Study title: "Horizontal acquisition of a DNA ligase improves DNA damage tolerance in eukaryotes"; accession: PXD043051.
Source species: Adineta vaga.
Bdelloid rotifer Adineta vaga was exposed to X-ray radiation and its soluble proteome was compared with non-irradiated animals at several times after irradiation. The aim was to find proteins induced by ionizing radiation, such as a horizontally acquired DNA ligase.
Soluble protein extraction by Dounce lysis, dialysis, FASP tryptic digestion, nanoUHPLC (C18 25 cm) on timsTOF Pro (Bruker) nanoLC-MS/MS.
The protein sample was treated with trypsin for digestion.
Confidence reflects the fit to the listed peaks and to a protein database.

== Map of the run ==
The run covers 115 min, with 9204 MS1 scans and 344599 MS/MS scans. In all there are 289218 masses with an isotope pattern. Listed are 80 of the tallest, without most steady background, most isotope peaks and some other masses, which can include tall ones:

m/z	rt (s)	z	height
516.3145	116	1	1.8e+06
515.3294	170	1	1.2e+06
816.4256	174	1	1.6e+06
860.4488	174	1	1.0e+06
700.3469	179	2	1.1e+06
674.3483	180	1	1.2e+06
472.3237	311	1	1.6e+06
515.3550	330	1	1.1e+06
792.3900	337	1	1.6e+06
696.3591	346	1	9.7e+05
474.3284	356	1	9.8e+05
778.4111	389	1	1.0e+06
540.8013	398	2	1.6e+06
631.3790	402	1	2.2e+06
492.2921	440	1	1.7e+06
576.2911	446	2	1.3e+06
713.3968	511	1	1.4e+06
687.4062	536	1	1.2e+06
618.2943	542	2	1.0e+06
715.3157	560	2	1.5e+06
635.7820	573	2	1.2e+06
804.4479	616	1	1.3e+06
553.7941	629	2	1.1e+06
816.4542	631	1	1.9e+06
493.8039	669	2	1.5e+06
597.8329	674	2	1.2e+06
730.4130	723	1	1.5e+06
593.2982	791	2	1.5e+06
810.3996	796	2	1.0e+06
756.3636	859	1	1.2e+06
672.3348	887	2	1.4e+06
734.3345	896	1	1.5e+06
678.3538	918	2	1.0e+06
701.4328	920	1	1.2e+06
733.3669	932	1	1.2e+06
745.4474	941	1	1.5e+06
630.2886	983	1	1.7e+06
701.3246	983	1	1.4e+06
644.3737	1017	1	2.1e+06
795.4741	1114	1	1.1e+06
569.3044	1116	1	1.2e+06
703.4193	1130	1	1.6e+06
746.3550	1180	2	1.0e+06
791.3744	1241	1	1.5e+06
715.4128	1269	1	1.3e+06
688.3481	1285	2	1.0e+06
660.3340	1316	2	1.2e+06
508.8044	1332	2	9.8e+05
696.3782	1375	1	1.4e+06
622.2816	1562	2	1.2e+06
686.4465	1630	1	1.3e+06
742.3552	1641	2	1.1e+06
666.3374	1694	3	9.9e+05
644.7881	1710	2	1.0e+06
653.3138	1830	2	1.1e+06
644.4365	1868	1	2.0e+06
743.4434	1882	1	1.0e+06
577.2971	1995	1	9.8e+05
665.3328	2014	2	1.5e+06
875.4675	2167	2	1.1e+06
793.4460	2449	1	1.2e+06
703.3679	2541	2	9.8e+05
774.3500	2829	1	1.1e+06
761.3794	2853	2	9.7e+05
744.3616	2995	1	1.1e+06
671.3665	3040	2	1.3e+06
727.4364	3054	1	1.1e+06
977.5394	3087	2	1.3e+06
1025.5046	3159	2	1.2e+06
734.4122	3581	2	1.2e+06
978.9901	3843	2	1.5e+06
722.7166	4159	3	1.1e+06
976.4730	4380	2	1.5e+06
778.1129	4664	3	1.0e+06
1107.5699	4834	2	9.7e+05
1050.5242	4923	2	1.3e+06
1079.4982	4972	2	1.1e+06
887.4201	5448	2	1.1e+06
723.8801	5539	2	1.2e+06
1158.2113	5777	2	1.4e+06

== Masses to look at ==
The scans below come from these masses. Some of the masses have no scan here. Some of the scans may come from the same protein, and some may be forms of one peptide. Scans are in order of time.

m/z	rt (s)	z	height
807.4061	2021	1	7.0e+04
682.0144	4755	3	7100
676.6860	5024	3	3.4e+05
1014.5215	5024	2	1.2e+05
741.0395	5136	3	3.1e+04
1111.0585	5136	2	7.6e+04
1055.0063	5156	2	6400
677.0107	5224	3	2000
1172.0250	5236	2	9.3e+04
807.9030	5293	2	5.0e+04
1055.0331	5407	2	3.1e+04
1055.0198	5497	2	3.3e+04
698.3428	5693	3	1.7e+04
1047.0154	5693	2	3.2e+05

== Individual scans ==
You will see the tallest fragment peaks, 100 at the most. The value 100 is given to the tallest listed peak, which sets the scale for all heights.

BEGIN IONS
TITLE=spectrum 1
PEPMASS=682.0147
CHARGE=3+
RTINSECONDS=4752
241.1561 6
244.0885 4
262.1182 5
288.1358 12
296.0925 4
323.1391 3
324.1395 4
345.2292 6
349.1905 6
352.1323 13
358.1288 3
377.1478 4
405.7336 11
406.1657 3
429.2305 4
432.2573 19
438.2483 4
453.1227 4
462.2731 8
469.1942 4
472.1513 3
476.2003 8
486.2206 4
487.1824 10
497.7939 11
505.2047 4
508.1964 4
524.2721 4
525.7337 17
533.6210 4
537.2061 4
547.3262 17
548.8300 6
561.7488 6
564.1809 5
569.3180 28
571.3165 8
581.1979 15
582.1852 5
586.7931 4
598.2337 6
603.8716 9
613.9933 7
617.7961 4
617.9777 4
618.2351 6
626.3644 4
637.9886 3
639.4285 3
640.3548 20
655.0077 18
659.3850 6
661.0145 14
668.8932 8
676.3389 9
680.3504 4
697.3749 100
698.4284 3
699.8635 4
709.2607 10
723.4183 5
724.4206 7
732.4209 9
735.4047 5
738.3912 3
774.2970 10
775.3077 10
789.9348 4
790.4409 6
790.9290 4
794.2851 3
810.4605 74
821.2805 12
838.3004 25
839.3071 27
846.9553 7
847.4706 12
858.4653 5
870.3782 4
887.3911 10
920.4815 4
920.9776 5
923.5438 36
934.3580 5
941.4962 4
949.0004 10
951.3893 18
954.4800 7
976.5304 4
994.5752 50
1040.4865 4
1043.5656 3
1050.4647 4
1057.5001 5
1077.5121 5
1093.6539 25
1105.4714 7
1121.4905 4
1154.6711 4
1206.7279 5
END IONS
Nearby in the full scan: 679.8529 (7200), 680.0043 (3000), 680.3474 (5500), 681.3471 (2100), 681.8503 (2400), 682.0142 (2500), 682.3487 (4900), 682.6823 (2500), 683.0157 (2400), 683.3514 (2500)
Matches: {"M(+15.99)GFNDQEIVALIGAHSLGR": "99%"}
Protein: Cytochrome c peroxidase, mitochondrial (JYZ213_LOCUS28158, A0A818L0N2, Adineta steineri)
Labelled peaks: 262.1182 = internal-FN, 288.1358 = b3-CH4SO, 324.1395 = a3, 345.2292 = y3, 349.1905 = y7++, 352.1323 = b3, 377.1478 = internal-FND, 405.7336 = y8++, 432.2573 = y4, 462.2731 = y9++, 486.2206 = internal-DQEI, 487.1824 = internal-NDQE, 497.7939 = y10++, 505.2047 = internal-FNDQ, 547.3262 = y11++, 564.1809 = b5-NH3, 569.3180 = y5, 581.1979 = b5, 603.8716 = y12++, 613.9933 = y17+++, 640.3548 = y6, 659.3850 = y13-H2O++, 676.3389 = prec-NH3+++, 680.3504 = y7-NH3, 697.3749 = y7, 709.2607 = b6, 723.4183 = y14-H2O++, 732.4209 = y14++, 789.9348 = y15++, 790.4409 = y15++ iso1, 810.4605 = y8, 821.2805 = b7-NH3, 838.3004 = b7, 846.9553 = y16++, 887.3911 = b8-CH4SO, 920.4815 = y17++, 920.9776 = y17++ iso1, 923.5438 = y9, 934.3580 = b8-NH3, 949.0004 = y18++, 951.3893 = b8, 994.5752 = y10, 1050.4647 = b9, 1057.5001 = b10-CH4SO, 1093.6539 = y11, 1121.4905 = b10, 1206.7279 = y12

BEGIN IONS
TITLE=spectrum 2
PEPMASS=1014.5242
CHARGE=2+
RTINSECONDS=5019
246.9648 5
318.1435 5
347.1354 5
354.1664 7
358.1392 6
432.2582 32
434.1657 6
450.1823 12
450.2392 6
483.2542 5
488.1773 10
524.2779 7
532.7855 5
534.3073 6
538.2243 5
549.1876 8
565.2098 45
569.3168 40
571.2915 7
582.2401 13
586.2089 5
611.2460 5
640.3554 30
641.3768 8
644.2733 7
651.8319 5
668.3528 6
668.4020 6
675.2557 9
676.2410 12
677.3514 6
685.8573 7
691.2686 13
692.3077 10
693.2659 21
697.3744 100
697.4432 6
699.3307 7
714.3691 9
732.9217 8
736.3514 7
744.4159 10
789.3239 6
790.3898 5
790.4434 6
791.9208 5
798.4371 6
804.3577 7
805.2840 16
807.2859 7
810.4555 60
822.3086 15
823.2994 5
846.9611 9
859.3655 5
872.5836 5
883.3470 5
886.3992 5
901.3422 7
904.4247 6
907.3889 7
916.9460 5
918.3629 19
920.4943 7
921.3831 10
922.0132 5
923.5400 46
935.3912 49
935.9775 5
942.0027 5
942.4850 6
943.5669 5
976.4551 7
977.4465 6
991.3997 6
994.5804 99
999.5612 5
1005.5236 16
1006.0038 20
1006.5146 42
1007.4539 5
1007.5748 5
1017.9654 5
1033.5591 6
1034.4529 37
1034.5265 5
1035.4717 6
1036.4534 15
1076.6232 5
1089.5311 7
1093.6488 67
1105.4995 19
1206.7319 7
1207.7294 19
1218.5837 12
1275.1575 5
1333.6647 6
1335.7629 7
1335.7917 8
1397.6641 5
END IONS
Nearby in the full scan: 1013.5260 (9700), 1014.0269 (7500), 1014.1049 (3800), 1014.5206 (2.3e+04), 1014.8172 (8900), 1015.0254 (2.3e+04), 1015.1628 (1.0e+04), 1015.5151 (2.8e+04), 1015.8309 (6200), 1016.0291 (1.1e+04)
Relative to scan 1, the neutral mass is about 15.99 Da lighter. Recurring here: that scan's y7, y8, y9, y10, y11, y12, y16++ and y17++. Shifted by that mass: scan 1's b5 to 565.2098, b6 to 693.2659, b7 to 822.3086, b8 to 935.3912, b9 to 1034.4529.
Matches: {"MGFNDQEIVALIGAHSLGR": "99%"}
Protein: Cytochrome c peroxidase, mitochondrial (JYZ213_LOCUS28158, A0A818L0N2, Adineta steineri)
Labelled peaks: 358.1392 = internal-NDQ, 432.2582 = y4, 434.1657 = internal-GFND, 450.1823 = b4, 565.2098 = b5, 569.3168 = y5, 640.3554 = y6, 668.4020 = y13++, 675.2557 = b6-H2O, 676.2410 = b6-NH3, 693.2659 = b6, 697.3744 = y7, 790.3898 = b15-NH3++, 805.2840 = b7-NH3, 810.4555 = y8, 822.3086 = b7, 846.9611 = y16++, 918.3629 = b8-NH3, 920.4943 = y17++, 923.5400 = y9, 935.3912 = b8, 994.5804 = y10, 1005.5236 = prec-H2O++, 1006.0038 = prec-NH3++, 1034.4529 = b9, 1076.6232 = y11-NH3, 1093.6488 = y11, 1105.4995 = b10, 1206.7319 = y12, 1218.5837 = b11, 1335.7629 = y13

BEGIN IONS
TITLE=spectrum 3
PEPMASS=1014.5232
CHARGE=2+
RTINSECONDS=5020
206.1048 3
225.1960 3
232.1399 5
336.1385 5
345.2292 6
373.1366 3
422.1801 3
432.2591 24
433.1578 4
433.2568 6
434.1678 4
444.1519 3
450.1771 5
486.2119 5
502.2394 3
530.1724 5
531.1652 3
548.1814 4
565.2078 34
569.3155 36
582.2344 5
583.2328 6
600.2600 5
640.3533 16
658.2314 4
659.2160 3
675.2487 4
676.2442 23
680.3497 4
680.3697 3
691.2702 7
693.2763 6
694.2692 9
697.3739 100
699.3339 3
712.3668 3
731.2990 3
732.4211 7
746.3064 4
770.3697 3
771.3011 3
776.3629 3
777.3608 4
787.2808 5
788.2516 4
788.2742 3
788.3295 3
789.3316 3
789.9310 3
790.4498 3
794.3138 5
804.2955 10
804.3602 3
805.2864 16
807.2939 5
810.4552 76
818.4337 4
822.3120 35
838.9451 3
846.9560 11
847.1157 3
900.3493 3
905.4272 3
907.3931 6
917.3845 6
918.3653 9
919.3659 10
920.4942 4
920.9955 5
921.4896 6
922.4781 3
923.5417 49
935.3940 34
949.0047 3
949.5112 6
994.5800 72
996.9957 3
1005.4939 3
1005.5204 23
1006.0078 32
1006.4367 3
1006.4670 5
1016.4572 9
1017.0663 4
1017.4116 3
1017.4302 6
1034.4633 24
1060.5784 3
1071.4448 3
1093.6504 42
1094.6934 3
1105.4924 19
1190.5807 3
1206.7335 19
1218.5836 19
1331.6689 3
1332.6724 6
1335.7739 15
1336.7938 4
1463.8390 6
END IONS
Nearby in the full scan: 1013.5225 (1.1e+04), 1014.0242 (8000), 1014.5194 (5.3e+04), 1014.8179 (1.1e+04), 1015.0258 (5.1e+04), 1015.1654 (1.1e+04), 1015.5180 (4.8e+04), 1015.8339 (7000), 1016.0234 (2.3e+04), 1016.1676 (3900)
The same precursor as scan 2 and at about the same time. Recurring here: scan 2's y8, y9, y10, y11, y12, y13, y16++ and y17++.
Matches: {"MGFNDQEIVALIGAHSLGR": "99%"}
Protein: Cytochrome c peroxidase, mitochondrial (JYZ213_LOCUS28158, A0A818L0N2, Adineta steineri)
Labelled peaks: 232.1399 = y2, 336.1385 = b3, 345.2292 = y3, 373.1366 = internal-DQE, 432.2591 = y4, 433.1578 = b4-NH3, 434.1678 = internal-GFND, 450.1771 = b4, 548.1814 = b5-NH3, 565.2078 = b5, 569.3155 = y5, 640.3533 = y6, 676.2442 = b6-NH3, 680.3497 = y7-NH3, 697.3739 = y7, 732.4211 = y14++, 789.9310 = y15++, 794.3138 = a7, 804.2955 = b7-H2O, 805.2864 = b7-NH3, 810.4552 = y8, 822.3120 = b7, 846.9560 = y16++, 907.3931 = a8, 917.3845 = b8-H2O, 918.3653 = b8-NH3, 919.3659 = b8-NH3 iso1, 920.4942 = y17++, 920.9955 = y17++ iso1, 921.4896 = y17++ iso2, 923.5417 = y9, 935.3940 = b8, 949.0047 = y18++, 949.5112 = y18++ iso1, 994.5800 = y10, 1005.5204 = prec-H2O++, 1006.0078 = prec-NH3++, 1006.4670 = a9, 1016.4572 = b9-H2O, 1017.4302 = b9-NH3, 1034.4633 = b9, 1093.6504 = y11, 1105.4924 = b10, 1206.7335 = y12, 1218.5836 = b11, 1331.6689 = b12, 1335.7739 = y13, 1463.8390 = y14

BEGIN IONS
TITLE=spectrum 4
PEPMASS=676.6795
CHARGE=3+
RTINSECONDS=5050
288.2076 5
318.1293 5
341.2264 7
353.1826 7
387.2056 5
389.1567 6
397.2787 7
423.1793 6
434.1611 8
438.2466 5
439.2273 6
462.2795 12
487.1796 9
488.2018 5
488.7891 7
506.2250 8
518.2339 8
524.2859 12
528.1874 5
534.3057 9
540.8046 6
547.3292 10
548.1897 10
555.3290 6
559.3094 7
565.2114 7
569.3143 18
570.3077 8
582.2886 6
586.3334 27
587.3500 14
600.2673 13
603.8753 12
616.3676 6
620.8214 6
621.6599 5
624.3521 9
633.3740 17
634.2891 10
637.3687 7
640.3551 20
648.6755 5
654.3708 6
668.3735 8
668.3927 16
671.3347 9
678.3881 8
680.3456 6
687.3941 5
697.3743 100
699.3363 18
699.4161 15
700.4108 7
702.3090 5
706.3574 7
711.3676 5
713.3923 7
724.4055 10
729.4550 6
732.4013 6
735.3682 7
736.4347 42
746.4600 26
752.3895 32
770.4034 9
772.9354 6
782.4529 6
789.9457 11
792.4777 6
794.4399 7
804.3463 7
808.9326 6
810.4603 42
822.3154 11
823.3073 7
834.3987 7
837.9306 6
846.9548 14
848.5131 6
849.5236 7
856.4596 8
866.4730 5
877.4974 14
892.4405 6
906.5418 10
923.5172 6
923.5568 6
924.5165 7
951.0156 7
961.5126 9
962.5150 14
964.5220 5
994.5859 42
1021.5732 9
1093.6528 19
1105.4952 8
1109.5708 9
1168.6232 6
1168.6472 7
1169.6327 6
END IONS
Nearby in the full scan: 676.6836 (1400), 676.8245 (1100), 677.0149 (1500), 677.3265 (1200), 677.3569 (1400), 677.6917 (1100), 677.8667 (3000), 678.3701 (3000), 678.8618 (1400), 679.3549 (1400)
Same neutral mass as scan 3, in a different charge state and at about the same time. The peaks in common include that scan's y6, y7, y8, y9, y10, y11, y15++ and y16++.
Matches: {"MGFNDQEIVALIGAHSLGR": "99%"}
Protein: Cytochrome c peroxidase, mitochondrial (JYZ213_LOCUS28158, A0A818L0N2, Adineta steineri)
Labelled peaks: 318.1293 = b3-H2O, 462.2795 = y9++, 487.1796 = internal-NDQE, 488.7891 = y10-H2O++, 547.3292 = y11++, 548.1897 = b5-NH3, 565.2114 = b5, 569.3143 = y5, 603.8753 = y12++, 640.3551 = y6, 668.3927 = y13++, 680.3456 = y7-NH3, 697.3743 = y7, 789.9457 = y15++, 810.4603 = y8, 822.3154 = b7, 846.9548 = y16++, 923.5568 = y9, 994.5859 = y10, 1093.6528 = y11, 1105.4952 = b10

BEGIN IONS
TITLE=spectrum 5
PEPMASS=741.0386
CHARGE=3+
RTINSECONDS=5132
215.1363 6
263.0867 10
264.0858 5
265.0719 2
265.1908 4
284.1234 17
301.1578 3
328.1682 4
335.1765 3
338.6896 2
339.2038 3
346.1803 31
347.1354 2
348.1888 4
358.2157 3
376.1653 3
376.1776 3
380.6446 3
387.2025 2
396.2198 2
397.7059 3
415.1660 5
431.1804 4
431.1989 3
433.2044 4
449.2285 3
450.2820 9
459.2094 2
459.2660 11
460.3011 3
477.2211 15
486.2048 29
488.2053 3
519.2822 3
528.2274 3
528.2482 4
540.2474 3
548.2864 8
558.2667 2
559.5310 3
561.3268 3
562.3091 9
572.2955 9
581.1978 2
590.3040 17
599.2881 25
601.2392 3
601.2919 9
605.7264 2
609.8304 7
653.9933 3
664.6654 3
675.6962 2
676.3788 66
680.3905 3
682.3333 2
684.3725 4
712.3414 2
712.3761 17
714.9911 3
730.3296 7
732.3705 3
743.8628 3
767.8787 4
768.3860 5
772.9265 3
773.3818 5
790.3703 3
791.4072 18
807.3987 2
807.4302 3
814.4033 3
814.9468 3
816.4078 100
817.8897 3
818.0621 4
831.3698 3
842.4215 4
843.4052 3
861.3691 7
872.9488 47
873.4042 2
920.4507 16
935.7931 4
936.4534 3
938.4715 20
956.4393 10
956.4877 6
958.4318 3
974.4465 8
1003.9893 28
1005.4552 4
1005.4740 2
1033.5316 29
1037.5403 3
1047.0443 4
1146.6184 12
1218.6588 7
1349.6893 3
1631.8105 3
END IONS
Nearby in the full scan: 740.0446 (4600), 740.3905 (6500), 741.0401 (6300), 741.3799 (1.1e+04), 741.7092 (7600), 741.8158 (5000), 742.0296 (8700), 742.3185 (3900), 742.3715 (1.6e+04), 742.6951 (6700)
Matches: {"TLMMLPADMALIEDPEFRK": "99%"}
Protein: Cytochrome c peroxidase, mitochondrial (JYZ213_LOCUS28158, A0A818L0N2, Adineta steineri)
Labelled peaks: 215.1363 = b2, 263.0867 = internal-MM, 284.1234 = internal-PAD, 328.1682 = b3-H2O, 338.6896 = y5++, 346.1803 = b3, 387.2025 = y6-H2O++, 415.1660 = internal-PADM, 431.1989 = internal-DMAL, 449.2285 = a4, 450.2820 = y3, 459.2094 = b4-H2O, 477.2211 = b4, 486.2048 = internal-PADMA, 562.3091 = a5, 572.2955 = b5-H2O, 590.3040 = b5, 599.2881 = internal-PADMAL, 676.3788 = y5, 732.3705 = y12++, 767.8787 = y13++, 768.3860 = y13++ iso1, 791.4072 = y6, 807.3987 = y14-H2O++, 816.4078 = y14++, 872.9488 = y15++, 920.4507 = y7, 938.4715 = y16++, 1003.9893 = y17++, 1033.5316 = y8, 1146.6184 = y9, 1631.8105 = y14

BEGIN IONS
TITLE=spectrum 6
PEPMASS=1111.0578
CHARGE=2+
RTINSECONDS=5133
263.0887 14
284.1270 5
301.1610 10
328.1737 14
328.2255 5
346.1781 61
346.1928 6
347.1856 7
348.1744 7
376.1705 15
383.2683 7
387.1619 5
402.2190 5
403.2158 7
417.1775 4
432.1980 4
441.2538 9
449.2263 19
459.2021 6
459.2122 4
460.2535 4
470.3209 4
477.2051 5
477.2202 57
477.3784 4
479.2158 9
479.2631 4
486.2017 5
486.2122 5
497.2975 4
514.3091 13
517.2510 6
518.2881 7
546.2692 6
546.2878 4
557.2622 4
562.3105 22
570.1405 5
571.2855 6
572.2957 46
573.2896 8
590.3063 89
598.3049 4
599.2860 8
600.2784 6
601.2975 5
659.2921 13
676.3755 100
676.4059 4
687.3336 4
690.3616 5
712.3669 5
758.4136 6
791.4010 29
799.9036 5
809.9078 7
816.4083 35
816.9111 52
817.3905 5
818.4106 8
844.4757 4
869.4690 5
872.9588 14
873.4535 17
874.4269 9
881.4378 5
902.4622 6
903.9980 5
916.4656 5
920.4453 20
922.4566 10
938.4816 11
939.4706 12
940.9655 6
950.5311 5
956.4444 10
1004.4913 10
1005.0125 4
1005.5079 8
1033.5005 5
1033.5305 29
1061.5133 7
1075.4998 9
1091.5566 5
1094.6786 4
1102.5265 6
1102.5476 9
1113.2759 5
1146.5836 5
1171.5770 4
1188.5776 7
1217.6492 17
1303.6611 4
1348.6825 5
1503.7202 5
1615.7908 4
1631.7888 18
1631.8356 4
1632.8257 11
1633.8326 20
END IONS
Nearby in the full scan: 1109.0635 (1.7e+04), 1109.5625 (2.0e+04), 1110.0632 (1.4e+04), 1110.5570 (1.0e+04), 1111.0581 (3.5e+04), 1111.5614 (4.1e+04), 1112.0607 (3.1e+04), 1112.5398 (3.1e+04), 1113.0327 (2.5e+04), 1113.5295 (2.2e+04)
The same neutral mass as scan 5, at another charge and at about the same time. The peaks in common include that scan's y5, y6, y7, y8, y14, y14++, y15++ and y16++.
Matches: {"TLMMLPADMALIEDPEFRK": "99%"}
Protein: Cytochrome c peroxidase, mitochondrial (JYZ213_LOCUS28158, A0A818L0N2, Adineta steineri)
Labelled peaks: 263.0887 = internal-MM, 328.1737 = b3-H2O, 346.1781 = b3, 376.1705 = internal-LMM, 449.2263 = a4, 459.2122 = b4-H2O, 477.2202 = b4, 486.2017 = internal-PADMA, 562.3105 = a5, 572.2957 = b5-H2O, 590.3063 = b5, 599.2860 = internal-PADMAL, 676.3755 = y5, 791.4010 = y6, 816.4083 = y14++, 816.9111 = y14++ iso1, 872.9588 = y15++, 873.4535 = y15++ iso1, 920.4453 = y7, 938.4816 = y16++, 1033.5305 = y8, 1075.4998 = b10, 1102.5476 = prec-NH3++, 1188.5776 = b11, 1217.6492 = y10, 1348.6825 = y11, 1631.7888 = y14

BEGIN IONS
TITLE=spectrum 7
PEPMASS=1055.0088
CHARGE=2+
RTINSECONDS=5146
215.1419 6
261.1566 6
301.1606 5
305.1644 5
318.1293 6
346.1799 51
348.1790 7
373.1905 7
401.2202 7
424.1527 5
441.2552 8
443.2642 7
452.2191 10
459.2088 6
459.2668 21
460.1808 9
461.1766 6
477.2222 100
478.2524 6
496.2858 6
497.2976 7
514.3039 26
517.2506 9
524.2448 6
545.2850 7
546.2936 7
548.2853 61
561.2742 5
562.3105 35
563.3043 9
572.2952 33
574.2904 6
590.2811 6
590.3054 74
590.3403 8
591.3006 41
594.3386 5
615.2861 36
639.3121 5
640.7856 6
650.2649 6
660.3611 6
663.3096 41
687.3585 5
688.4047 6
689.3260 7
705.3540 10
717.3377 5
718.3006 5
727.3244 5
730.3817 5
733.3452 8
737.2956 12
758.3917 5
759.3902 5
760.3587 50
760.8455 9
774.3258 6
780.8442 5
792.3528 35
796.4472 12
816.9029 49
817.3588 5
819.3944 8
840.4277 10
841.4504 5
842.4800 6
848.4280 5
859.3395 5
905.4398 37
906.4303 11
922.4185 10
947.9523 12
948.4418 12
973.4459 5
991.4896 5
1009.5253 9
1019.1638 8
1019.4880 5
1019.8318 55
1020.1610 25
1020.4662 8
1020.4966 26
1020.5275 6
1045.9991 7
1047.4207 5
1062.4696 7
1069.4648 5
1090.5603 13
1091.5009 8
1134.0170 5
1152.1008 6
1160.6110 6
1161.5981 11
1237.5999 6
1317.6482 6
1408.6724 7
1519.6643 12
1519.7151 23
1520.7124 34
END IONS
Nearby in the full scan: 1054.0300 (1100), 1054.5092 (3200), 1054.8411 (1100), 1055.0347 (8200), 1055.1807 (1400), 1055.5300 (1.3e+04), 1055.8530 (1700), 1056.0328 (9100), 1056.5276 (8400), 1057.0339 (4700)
Relative to scan 5, the neutral mass is about 112.09 Da lighter. Recurring here: scan 5's b2, b3, b4 and b5. Moved by the same mass, divided by the ion's charge: scan 5's y14 to 1519.7151 (y13 here), y14++ to 760.3587 (y13++ here), y15++ to 816.9029 (y14++ here), y17++ to 947.9523 (y16++ here).
Matches: {"TLMMLPADM(+15.99)ALIEDPEFR": "99%"}
Protein: Cytochrome c peroxidase, mitochondrial (JYZ213_LOCUS28158, A0A818L0N2, Adineta steineri)
Labelled peaks: 215.1419 = b2, 305.1644 = y2-NH3, 346.1799 = b3, 459.2088 = b4-H2O, 477.2222 = b4, 545.2850 = y9++, 548.2853 = y4, 562.3105 = a5, 572.2952 = b5-H2O, 590.3054 = b5, 615.2861 = internal-PADM(+15.99)AL, 663.3096 = y5, 687.3585 = b6, 758.3917 = b7, 760.3587 = y13++, 792.3528 = y6, 816.9029 = y14++, 905.4398 = y7, 947.9523 = y16++, 1020.4662 = b9, 1045.9991 = prec-H2O++, 1091.5009 = b10, 1317.6482 = b12, 1519.7151 = y13, 1520.7124 = y13 iso1

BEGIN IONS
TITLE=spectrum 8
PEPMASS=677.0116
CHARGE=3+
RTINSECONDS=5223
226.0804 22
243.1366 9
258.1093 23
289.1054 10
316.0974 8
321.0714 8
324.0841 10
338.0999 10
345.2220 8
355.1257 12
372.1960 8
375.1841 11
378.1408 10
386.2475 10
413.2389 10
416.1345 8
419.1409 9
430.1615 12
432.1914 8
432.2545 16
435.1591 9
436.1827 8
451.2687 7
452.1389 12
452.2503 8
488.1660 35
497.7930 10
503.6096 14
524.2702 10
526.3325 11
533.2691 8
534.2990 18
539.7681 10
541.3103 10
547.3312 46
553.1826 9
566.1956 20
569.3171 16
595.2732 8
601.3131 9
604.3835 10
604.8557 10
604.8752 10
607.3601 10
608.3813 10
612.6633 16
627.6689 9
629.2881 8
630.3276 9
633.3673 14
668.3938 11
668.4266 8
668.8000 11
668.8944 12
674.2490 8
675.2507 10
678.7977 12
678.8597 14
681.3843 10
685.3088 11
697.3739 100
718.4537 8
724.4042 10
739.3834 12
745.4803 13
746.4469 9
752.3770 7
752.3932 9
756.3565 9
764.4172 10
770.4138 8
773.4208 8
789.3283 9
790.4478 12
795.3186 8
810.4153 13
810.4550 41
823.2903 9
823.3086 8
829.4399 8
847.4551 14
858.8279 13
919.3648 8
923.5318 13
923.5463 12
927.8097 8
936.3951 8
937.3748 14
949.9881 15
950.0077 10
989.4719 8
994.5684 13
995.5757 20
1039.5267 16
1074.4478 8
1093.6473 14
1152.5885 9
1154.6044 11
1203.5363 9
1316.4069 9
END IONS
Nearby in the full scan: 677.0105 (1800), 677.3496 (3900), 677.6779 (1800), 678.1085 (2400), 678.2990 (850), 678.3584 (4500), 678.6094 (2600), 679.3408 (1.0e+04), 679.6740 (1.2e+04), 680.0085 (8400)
Compared with scan 2, this peptide measures about 0.98 Da heavier. Recurring here: that scan's y4, y5, y7, y8, y9, y10, y11 and y13++. Shifted by that mass, divided by the ion's charge: that scan's b5 to 566.1956, b7 to 823.2903, y16++ to 847.4551.
Matches: {"MGFN(+0.98)DQEIVALIGAHSLGR": "80%", "MGFNDQ(+0.98)EIVALIGAHSLGR": "15%"}
Protein: Cytochrome c peroxidase, mitochondrial (JYZ213_LOCUS28158, A0A818L0N2, Adineta steineri)
Labelled peaks for the leading candidate: 345.2220 = y3, 413.2389 = internal-EIVA, 432.2545 = y4, 488.1660 = internal-N(+0.98)DQE, 497.7930 = y10++, 547.3312 = y11++, 566.1956 = b5, 569.3171 = y5, 668.3938 = y13++, 668.8944 = y13++ iso1, 697.3739 = y7, 810.4550 = y8, 823.2903 = b7, 847.4551 = y16++, 919.3648 = b8-NH3, 923.5463 = y9, 936.3951 = b8, 994.5684 = y10, 1093.6473 = y11

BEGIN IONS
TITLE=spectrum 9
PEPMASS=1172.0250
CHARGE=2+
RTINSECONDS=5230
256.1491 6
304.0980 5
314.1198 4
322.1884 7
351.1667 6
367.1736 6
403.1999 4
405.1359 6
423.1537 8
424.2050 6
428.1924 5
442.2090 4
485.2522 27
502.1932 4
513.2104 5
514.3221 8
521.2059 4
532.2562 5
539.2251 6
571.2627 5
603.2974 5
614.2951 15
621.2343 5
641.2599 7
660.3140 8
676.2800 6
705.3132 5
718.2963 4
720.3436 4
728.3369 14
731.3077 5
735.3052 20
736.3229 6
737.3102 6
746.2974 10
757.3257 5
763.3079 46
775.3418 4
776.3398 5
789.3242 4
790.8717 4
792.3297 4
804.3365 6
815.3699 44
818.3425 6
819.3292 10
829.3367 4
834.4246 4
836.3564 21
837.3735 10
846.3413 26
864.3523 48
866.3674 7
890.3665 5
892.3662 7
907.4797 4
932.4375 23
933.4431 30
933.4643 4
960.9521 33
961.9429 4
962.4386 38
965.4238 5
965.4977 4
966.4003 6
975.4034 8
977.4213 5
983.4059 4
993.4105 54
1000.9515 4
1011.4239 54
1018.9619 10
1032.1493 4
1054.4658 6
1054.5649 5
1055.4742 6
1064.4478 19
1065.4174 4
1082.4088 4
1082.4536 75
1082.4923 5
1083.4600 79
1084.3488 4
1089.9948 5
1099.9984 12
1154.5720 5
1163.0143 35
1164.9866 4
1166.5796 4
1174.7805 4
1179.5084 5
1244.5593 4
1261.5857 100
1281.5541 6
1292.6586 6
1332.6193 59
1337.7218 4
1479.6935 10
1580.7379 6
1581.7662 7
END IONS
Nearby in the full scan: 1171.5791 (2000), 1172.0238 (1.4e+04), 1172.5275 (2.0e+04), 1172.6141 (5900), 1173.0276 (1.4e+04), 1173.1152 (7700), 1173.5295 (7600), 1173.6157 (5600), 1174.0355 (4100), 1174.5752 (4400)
Matches: unknown

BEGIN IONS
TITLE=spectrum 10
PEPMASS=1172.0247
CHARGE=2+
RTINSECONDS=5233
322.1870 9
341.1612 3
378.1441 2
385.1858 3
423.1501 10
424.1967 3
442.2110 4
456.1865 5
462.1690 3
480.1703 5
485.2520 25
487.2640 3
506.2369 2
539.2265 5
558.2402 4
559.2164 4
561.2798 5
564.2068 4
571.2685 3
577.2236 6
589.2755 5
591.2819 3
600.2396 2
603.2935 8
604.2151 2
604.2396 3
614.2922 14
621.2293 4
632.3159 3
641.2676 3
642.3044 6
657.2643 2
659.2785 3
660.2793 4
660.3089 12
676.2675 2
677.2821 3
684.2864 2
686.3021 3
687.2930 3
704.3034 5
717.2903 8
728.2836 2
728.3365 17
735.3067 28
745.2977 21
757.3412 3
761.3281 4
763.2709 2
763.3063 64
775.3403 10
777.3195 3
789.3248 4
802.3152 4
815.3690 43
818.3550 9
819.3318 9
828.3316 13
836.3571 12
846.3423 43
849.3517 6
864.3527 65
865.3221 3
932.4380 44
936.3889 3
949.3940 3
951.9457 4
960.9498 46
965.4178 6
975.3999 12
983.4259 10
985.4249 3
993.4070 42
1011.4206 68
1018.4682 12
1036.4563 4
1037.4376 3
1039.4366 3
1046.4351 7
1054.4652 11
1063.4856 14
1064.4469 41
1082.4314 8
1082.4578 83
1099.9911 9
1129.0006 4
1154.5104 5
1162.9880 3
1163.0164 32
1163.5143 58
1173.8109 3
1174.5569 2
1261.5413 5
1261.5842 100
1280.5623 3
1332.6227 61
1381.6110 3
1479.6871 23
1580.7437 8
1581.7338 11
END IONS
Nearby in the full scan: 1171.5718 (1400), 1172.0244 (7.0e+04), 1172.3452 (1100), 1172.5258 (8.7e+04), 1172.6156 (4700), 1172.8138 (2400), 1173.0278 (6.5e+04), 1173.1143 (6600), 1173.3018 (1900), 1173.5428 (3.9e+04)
Matches: not identified

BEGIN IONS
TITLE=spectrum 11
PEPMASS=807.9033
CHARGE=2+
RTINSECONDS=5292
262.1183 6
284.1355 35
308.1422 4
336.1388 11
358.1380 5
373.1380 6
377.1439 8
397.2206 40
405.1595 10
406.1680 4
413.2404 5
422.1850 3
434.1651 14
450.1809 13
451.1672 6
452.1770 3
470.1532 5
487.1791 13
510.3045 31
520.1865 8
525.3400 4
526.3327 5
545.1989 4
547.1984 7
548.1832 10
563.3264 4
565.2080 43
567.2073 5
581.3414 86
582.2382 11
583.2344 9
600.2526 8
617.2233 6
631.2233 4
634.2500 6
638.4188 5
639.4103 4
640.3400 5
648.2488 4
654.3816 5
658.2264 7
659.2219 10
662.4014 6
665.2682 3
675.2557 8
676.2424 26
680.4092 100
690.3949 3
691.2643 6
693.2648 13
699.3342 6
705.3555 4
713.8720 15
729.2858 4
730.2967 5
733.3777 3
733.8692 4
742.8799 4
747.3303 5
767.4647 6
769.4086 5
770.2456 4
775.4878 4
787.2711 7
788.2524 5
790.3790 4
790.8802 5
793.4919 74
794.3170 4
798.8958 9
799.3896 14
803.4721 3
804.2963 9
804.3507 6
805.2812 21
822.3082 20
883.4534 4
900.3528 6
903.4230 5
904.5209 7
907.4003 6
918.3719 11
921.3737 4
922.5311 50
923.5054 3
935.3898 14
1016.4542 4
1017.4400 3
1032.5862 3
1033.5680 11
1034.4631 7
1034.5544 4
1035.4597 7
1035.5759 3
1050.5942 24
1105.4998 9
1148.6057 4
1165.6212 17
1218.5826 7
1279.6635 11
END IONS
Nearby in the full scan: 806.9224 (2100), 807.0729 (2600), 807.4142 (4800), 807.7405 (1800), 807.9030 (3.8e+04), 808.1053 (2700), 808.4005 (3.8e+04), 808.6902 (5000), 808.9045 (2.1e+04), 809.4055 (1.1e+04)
Against scan 4, the neutral mass is about 413.22 Da lighter. The peaks in common include that scan's b5, b7 and b10. Moved by the same mass, divided by the ion's charge: that scan's y16++ to 640.3400 (y12++ here).
Matches: {"MGFNDQEIVALIGAH": "99%"}
Protein: Cytochrome c peroxidase, mitochondrial (JYZ213_LOCUS28158, A0A818L0N2, Adineta steineri)
Labelled peaks: 262.1183 = internal-FN, 284.1355 = y3, 308.1422 = a3, 336.1388 = b3, 358.1380 = internal-NDQ, 373.1380 = internal-DQE, 377.1439 = internal-FND, 397.2206 = y4, 413.2404 = internal-EIVA, 422.1850 = a4, 434.1651 = internal-GFND, 450.1809 = b4, 487.1791 = internal-NDQE, 510.3045 = y5, 547.1984 = b5-H2O, 548.1832 = b5-NH3, 565.2080 = b5, 581.3414 = y6, 640.3400 = y12++, 665.2682 = a6, 675.2557 = b6-H2O, 676.2424 = b6-NH3, 680.4092 = y7, 693.2648 = b6, 705.3555 = y13-NH3++, 713.8720 = y13++, 733.3777 = y14-H2O++, 733.8692 = y14-NH3++, 793.4919 = y8, 794.3170 = a7, 798.8958 = prec-H2O++, 799.3896 = prec-NH3++, 804.2963 = b7-H2O, 805.2812 = b7-NH3, 822.3082 = b7, 904.5209 = y9-H2O, 907.4003 = a8, 918.3719 = b8-NH3, 922.5311 = y9, 935.3898 = b8, 1016.4542 = b9-H2O, 1017.4400 = b9-NH3, 1032.5862 = y10-H2O, 1033.5680 = y10-NH3, 1034.4631 = b9, 1035.4597 = b9 iso1, 1050.5942 = y10, 1105.4998 = b10, 1148.6057 = y11-NH3, 1165.6212 = y11, 1218.5826 = b11, 1279.6635 = y12

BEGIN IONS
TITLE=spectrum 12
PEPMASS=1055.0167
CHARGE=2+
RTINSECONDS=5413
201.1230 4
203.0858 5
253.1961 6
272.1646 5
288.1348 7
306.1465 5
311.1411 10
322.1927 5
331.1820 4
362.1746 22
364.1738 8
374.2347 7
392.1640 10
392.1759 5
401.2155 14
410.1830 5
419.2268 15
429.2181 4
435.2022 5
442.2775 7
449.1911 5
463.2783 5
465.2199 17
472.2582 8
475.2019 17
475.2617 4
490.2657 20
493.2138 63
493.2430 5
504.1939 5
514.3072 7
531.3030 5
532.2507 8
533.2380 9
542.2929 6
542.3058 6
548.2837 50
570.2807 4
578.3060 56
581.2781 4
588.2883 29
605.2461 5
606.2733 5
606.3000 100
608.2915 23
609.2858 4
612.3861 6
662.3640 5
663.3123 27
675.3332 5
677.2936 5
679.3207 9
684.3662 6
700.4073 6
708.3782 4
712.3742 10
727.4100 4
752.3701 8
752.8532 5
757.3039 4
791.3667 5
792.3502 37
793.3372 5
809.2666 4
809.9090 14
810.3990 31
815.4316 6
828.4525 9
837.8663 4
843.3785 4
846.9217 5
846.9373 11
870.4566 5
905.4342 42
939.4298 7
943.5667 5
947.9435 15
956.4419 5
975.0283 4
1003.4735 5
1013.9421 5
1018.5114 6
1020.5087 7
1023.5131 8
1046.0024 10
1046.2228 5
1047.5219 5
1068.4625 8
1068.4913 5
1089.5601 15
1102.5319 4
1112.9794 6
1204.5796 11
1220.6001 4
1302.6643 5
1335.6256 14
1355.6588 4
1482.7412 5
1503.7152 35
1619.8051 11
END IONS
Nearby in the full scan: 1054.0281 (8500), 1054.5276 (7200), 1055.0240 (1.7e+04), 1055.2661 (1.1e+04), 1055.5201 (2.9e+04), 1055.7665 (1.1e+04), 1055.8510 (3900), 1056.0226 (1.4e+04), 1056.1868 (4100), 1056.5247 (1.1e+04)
Same precursor as scan 7, but 4 min later. A modification may sit on another residue here, which would move the fragments between the two sites. The peaks in common include scan 7's y4, y5, y6, y7 and y16++.
Matches: {"TLM(+15.99)MLPADMALIEDPEFR": "95%"}
Protein: Cytochrome c peroxidase, mitochondrial (JYZ213_LOCUS28158, A0A818L0N2, Adineta steineri)
Labelled peaks: 203.0858 = internal-MA, 362.1746 = b3, 429.2181 = b4-CH4SO, 465.2199 = a4, 475.2019 = b4-H2O, 493.2138 = b4, 542.3058 = b5-CH4SO, 548.2837 = y4, 578.3060 = a5, 588.2883 = b5-H2O, 606.3000 = b5, 663.3123 = y5, 792.3502 = y6, 905.4342 = y7, 939.4298 = y16-NH3++, 947.9435 = y16++, 1046.0024 = prec-H2O++, 1089.5601 = y9, 1204.5796 = b11, 1220.6001 = y10, 1335.6256 = y11, 1503.7152 = y13

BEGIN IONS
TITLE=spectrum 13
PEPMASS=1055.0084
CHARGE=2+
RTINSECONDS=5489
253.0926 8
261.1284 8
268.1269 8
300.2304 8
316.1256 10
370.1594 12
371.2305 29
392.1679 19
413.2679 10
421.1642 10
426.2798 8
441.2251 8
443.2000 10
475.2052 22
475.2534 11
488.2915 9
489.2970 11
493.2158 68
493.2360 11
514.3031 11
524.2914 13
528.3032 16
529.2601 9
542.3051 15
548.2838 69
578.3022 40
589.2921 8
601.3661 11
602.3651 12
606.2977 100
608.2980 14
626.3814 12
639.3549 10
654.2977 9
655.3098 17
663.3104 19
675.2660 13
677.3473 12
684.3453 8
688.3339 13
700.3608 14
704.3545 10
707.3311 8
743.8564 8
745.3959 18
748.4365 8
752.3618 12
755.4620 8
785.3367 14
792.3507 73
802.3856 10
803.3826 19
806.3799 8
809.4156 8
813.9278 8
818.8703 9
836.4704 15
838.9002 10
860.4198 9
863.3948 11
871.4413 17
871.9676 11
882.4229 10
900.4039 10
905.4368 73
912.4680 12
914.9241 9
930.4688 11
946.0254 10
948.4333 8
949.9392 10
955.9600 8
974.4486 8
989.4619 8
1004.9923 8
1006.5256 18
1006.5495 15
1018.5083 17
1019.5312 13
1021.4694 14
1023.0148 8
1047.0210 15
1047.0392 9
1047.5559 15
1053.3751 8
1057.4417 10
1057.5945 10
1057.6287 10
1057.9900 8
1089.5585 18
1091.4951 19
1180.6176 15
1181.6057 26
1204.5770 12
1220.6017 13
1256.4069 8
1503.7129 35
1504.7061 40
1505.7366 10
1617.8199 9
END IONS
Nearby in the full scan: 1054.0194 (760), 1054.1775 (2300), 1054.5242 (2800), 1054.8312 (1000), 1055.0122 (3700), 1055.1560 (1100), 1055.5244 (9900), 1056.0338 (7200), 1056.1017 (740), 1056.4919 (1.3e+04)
Same precursor as scan 7, but 6 min later. A modification may sit on another residue here, which would move the fragments between the two sites. The peaks in common include that scan's b10, y4, y5, y6 and y7.
Matches: {"TLMM(+15.99)LPADMALIEDPEFR": "90%", "TLM(+15.99)MLPADMALIEDPEFR": "10%"}
Protein: Cytochrome c peroxidase, mitochondrial (JYZ213_LOCUS28158, A0A818L0N2, Adineta steineri)
Labelled peaks for the leading candidate: 392.1679 = internal-LMM(+15.99), 475.2052 = b4-H2O, 493.2158 = b4, 542.3051 = b5-CH4SO, 548.2838 = y4, 578.3022 = a5, 606.2977 = b5, 639.3549 = b6-CH4SO, 663.3104 = y5, 752.3618 = y13++, 792.3507 = y6, 882.4229 = y15++, 905.4368 = y7, 1023.0148 = prec-CH4SO++, 1089.5585 = y9, 1091.4951 = b10, 1204.5770 = b11, 1220.6017 = y10, 1503.7129 = y13, 1504.7061 = y13 iso1

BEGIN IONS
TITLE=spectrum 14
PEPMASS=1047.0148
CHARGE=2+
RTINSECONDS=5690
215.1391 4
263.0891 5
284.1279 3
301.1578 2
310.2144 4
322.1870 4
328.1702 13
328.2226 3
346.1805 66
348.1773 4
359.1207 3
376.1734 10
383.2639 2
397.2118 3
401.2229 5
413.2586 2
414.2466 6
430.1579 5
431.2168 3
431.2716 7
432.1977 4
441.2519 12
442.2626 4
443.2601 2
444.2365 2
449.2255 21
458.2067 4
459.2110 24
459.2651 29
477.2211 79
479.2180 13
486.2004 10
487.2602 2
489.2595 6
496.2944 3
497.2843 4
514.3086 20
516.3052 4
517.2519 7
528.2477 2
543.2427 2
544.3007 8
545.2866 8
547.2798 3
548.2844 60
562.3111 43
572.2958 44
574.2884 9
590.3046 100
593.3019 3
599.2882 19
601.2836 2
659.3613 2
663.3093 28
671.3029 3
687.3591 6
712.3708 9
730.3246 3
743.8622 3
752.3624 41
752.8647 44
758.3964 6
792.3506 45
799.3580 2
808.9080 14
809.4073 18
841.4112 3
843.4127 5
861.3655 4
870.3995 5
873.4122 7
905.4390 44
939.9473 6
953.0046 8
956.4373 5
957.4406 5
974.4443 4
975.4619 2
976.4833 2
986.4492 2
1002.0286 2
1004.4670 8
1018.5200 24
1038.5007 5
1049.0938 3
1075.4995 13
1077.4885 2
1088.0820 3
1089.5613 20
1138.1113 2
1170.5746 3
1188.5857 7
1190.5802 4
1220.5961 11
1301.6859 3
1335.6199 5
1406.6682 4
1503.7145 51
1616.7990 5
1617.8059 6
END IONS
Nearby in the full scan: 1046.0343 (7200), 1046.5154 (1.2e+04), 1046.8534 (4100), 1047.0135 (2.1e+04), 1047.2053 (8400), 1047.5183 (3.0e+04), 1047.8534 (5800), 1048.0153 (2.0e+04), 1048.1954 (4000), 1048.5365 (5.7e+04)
Compared with scan 13, the neutral mass is about 15.99 Da lighter. The peaks in common include that scan's y4, y5, y6, y7, y9, y10, y13 and y13++. Moved by the same mass: that scan's b4 to 477.2211, b5 to 590.3046, b10 to 1075.4995, b11 to 1188.5857.
Matches: {"TLMMLPADMALIEDPEFR": "99%"}
Protein: Cytochrome c peroxidase, mitochondrial (JYZ213_LOCUS28158, A0A818L0N2, Adineta steineri)
Labelled peaks: 215.1391 = b2, 263.0891 = internal-MM, 322.1870 = y2, 328.1702 = b3-H2O, 346.1805 = b3, 376.1734 = internal-LMM, 397.2118 = internal-LPAD, 449.2255 = a4, 459.2110 = b4-H2O, 477.2211 = b4, 486.2004 = internal-PADMA, 489.2595 = internal-LMML, 545.2866 = y9++, 548.2844 = y4, 562.3111 = a5, 572.2958 = b5-H2O, 590.3046 = b5, 599.2882 = internal-PADMAL, 659.3613 = a6, 663.3093 = y5, 687.3591 = b6, 752.3624 = y13++, 752.8647 = y13++ iso1, 758.3964 = b7, 792.3506 = y6, 808.9080 = y14++, 809.4073 = y14++ iso1, 873.4122 = b8, 905.4390 = y7, 939.9473 = y16++, 986.4492 = b9-H2O, 1004.4670 = b9, 1018.5200 = y8, 1038.5007 = prec-NH3++, 1075.4995 = b10, 1089.5613 = y9, 1170.5746 = b11-H2O, 1188.5857 = b11, 1220.5961 = y10, 1301.6859 = b12, 1335.6199 = y11, 1406.6682 = y12, 1503.7145 = y13, 1616.7990 = y14, 1617.8059 = y14 iso1

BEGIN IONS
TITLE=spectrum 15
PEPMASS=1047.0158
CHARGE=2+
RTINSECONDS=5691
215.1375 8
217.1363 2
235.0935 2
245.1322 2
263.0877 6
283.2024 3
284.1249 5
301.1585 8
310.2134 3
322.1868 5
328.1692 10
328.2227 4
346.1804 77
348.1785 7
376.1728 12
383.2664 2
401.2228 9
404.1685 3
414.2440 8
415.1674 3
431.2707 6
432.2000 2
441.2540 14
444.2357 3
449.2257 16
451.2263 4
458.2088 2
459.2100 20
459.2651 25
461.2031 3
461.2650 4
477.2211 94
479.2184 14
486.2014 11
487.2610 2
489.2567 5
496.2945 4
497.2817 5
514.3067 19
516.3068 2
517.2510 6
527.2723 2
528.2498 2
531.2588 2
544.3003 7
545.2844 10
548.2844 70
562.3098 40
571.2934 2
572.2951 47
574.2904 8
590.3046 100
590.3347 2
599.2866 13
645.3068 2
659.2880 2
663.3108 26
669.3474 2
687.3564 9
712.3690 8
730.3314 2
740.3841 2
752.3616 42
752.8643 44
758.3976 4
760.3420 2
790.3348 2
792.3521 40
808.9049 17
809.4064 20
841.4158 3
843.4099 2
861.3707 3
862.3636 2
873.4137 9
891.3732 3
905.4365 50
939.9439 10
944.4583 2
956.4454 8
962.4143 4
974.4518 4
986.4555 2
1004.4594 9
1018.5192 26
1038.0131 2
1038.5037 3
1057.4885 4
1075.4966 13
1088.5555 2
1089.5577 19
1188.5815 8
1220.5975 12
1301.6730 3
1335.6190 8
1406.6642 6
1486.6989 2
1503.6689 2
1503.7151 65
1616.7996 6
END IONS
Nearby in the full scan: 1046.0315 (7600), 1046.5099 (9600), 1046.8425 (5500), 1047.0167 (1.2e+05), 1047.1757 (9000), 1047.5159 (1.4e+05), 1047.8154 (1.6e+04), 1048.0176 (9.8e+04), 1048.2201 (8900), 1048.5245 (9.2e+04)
Same precursor as scan 14 and at about the same time. The peaks in common include that scan's y10, y11, y12, y13, y13++, y14, y14++ and y16++.
Matches: {"TLMMLPADMALIEDPEFR": "99%"}
Protein: Cytochrome c peroxidase, mitochondrial (JYZ213_LOCUS28158, A0A818L0N2, Adineta steineri)
Labelled peaks: 215.1375 = b2, 217.1363 = internal-LM-CO, 235.0935 = internal-MM-CO, 245.1322 = internal-LM, 263.0877 = internal-MM, 284.1249 = internal-PAD, 322.1868 = y2, 328.1692 = b3-H2O, 346.1804 = b3, 376.1728 = internal-LMM, 415.1674 = internal-PADM, 449.2257 = a4, 451.2263 = y3, 459.2100 = b4-H2O, 477.2211 = b4, 486.2014 = internal-PADMA, 489.2567 = internal-LMML, 531.2588 = y4-NH3, 545.2844 = y9++, 548.2844 = y4, 562.3098 = a5, 572.2951 = b5-H2O, 590.3046 = b5, 599.2866 = internal-PADMAL, 645.3068 = y5-H2O, 663.3108 = y5, 669.3474 = b6-H2O, 687.3564 = b6, 740.3841 = b7-H2O, 752.3616 = y13++, 752.8643 = y13++ iso1, 758.3976 = b7, 792.3521 = y6, 808.9049 = y14++, 809.4064 = y14++ iso1, 873.4137 = b8, 905.4365 = y7, 939.9439 = y16++, 986.4555 = b9-H2O, 1004.4594 = b9, 1018.5192 = y8, 1038.0131 = prec-H2O++, 1038.5037 = prec-NH3++, 1057.4885 = b10-H2O, 1075.4966 = b10, 1089.5577 = y9, 1188.5815 = b11, 1220.5975 = y10, 1301.6730 = b12, 1335.6190 = y11, 1406.6642 = y12, 1486.6989 = y13-NH3, 1503.7151 = y13, 1616.7996 = y14

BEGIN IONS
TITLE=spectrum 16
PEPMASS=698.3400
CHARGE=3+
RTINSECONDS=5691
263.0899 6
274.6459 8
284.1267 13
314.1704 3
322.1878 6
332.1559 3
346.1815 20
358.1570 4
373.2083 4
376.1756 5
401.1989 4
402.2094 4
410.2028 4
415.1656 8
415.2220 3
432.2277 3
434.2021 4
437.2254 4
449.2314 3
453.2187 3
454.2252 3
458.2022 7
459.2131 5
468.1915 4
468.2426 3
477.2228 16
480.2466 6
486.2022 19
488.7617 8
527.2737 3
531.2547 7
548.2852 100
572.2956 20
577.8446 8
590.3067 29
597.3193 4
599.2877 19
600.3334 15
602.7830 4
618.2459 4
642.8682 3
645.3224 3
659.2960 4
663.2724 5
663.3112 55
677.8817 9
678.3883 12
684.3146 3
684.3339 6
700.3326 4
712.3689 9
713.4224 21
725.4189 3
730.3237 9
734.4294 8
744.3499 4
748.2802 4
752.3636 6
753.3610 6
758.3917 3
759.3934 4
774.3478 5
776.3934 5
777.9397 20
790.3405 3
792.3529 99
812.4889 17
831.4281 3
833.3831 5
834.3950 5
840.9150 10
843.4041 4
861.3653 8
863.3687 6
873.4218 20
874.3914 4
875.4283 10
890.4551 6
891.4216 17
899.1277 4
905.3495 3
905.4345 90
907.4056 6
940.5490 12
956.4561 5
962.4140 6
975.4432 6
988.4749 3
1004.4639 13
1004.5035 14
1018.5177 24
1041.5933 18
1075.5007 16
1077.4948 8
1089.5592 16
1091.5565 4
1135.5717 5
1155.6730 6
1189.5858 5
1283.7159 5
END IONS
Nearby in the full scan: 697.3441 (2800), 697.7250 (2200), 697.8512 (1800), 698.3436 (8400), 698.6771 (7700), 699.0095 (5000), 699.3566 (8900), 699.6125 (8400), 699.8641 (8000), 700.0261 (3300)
The same neutral mass as scan 14, at another charge and at about the same time. Recurring here: scan 14's y2, y4, y5, y6, y7, y8, y9 and y13++.
Matches: {"TLMMLPADMALIEDPEFR": "99%"}
Protein: Cytochrome c peroxidase, mitochondrial (JYZ213_LOCUS28158, A0A818L0N2, Adineta steineri)
Labelled peaks: 263.0899 = internal-MM, 274.6459 = y4++, 284.1267 = internal-PAD, 322.1878 = y2, 332.1559 = y5++, 346.1815 = b3, 376.1756 = internal-LMM, 415.1656 = internal-PADM, 434.2021 = y3-NH3, 453.2187 = y7++, 459.2131 = b4-H2O, 477.2228 = b4, 486.2022 = internal-PADMA, 531.2547 = y4-NH3, 548.2852 = y4, 572.2956 = b5-H2O, 590.3067 = b5, 599.2877 = internal-PADMAL, 663.3112 = y5, 752.3636 = y13++, 758.3917 = b7, 774.3478 = y6-H2O, 792.3529 = y6, 873.4218 = b8, 905.4345 = y7, 1004.4639 = b9, 1018.5177 = y8, 1075.5007 = b10, 1089.5592 = y9

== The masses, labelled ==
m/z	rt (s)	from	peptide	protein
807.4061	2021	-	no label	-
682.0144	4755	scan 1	M(+15.99)GFNDQEIVALIGAHSLGR	Cytochrome c peroxidase, mitochondrial (A0A818L0N2)
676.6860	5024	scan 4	MGFNDQEIVALIGAHSLGR	Cytochrome c peroxidase, mitochondrial (A0A818L0N2)
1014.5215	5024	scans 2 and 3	MGFNDQEIVALIGAHSLGR	Cytochrome c peroxidase, mitochondrial (A0A818L0N2)
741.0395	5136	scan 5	TLMMLPADMALIEDPEFRK	Cytochrome c peroxidase, mitochondrial (A0A818L0N2)
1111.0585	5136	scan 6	TLMMLPADMALIEDPEFRK	Cytochrome c peroxidase, mitochondrial (A0A818L0N2)
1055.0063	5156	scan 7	TLMMLPADM(+15.99)ALIEDPEFR	Cytochrome c peroxidase, mitochondrial (A0A818L0N2)
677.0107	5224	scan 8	MGFN(+0.98)DQEIVALIGAHSLGR (site uncertain)	Cytochrome c peroxidase, mitochondrial (A0A818L0N2)
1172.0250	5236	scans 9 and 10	no label	-
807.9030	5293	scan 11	MGFNDQEIVALIGAH	Cytochrome c peroxidase, mitochondrial (A0A818L0N2)
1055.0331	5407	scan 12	TLM(+15.99)MLPADMALIEDPEFR	Cytochrome c peroxidase, mitochondrial (A0A818L0N2)
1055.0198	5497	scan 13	TLMM(+15.99)LPADMALIEDPEFR (site uncertain)	Cytochrome c peroxidase, mitochondrial (A0A818L0N2)
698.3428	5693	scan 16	TLMMLPADMALIEDPEFR	Cytochrome c peroxidase, mitochondrial (A0A818L0N2)
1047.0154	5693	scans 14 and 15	TLMMLPADMALIEDPEFR	Cytochrome c peroxidase, mitochondrial (A0A818L0N2)

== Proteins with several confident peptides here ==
- Scans 1, 2, 3, 4, 5, 6, 7, 8, 11, 12, 13, 14, 15 and 16: 4 peptides of Cytochrome c peroxidase, mitochondrial (JYZ213_LOCUS28158, A0A818L0N2, Adineta steineri). These scans cover residues 220-238 and 288-306 of its 356 residues.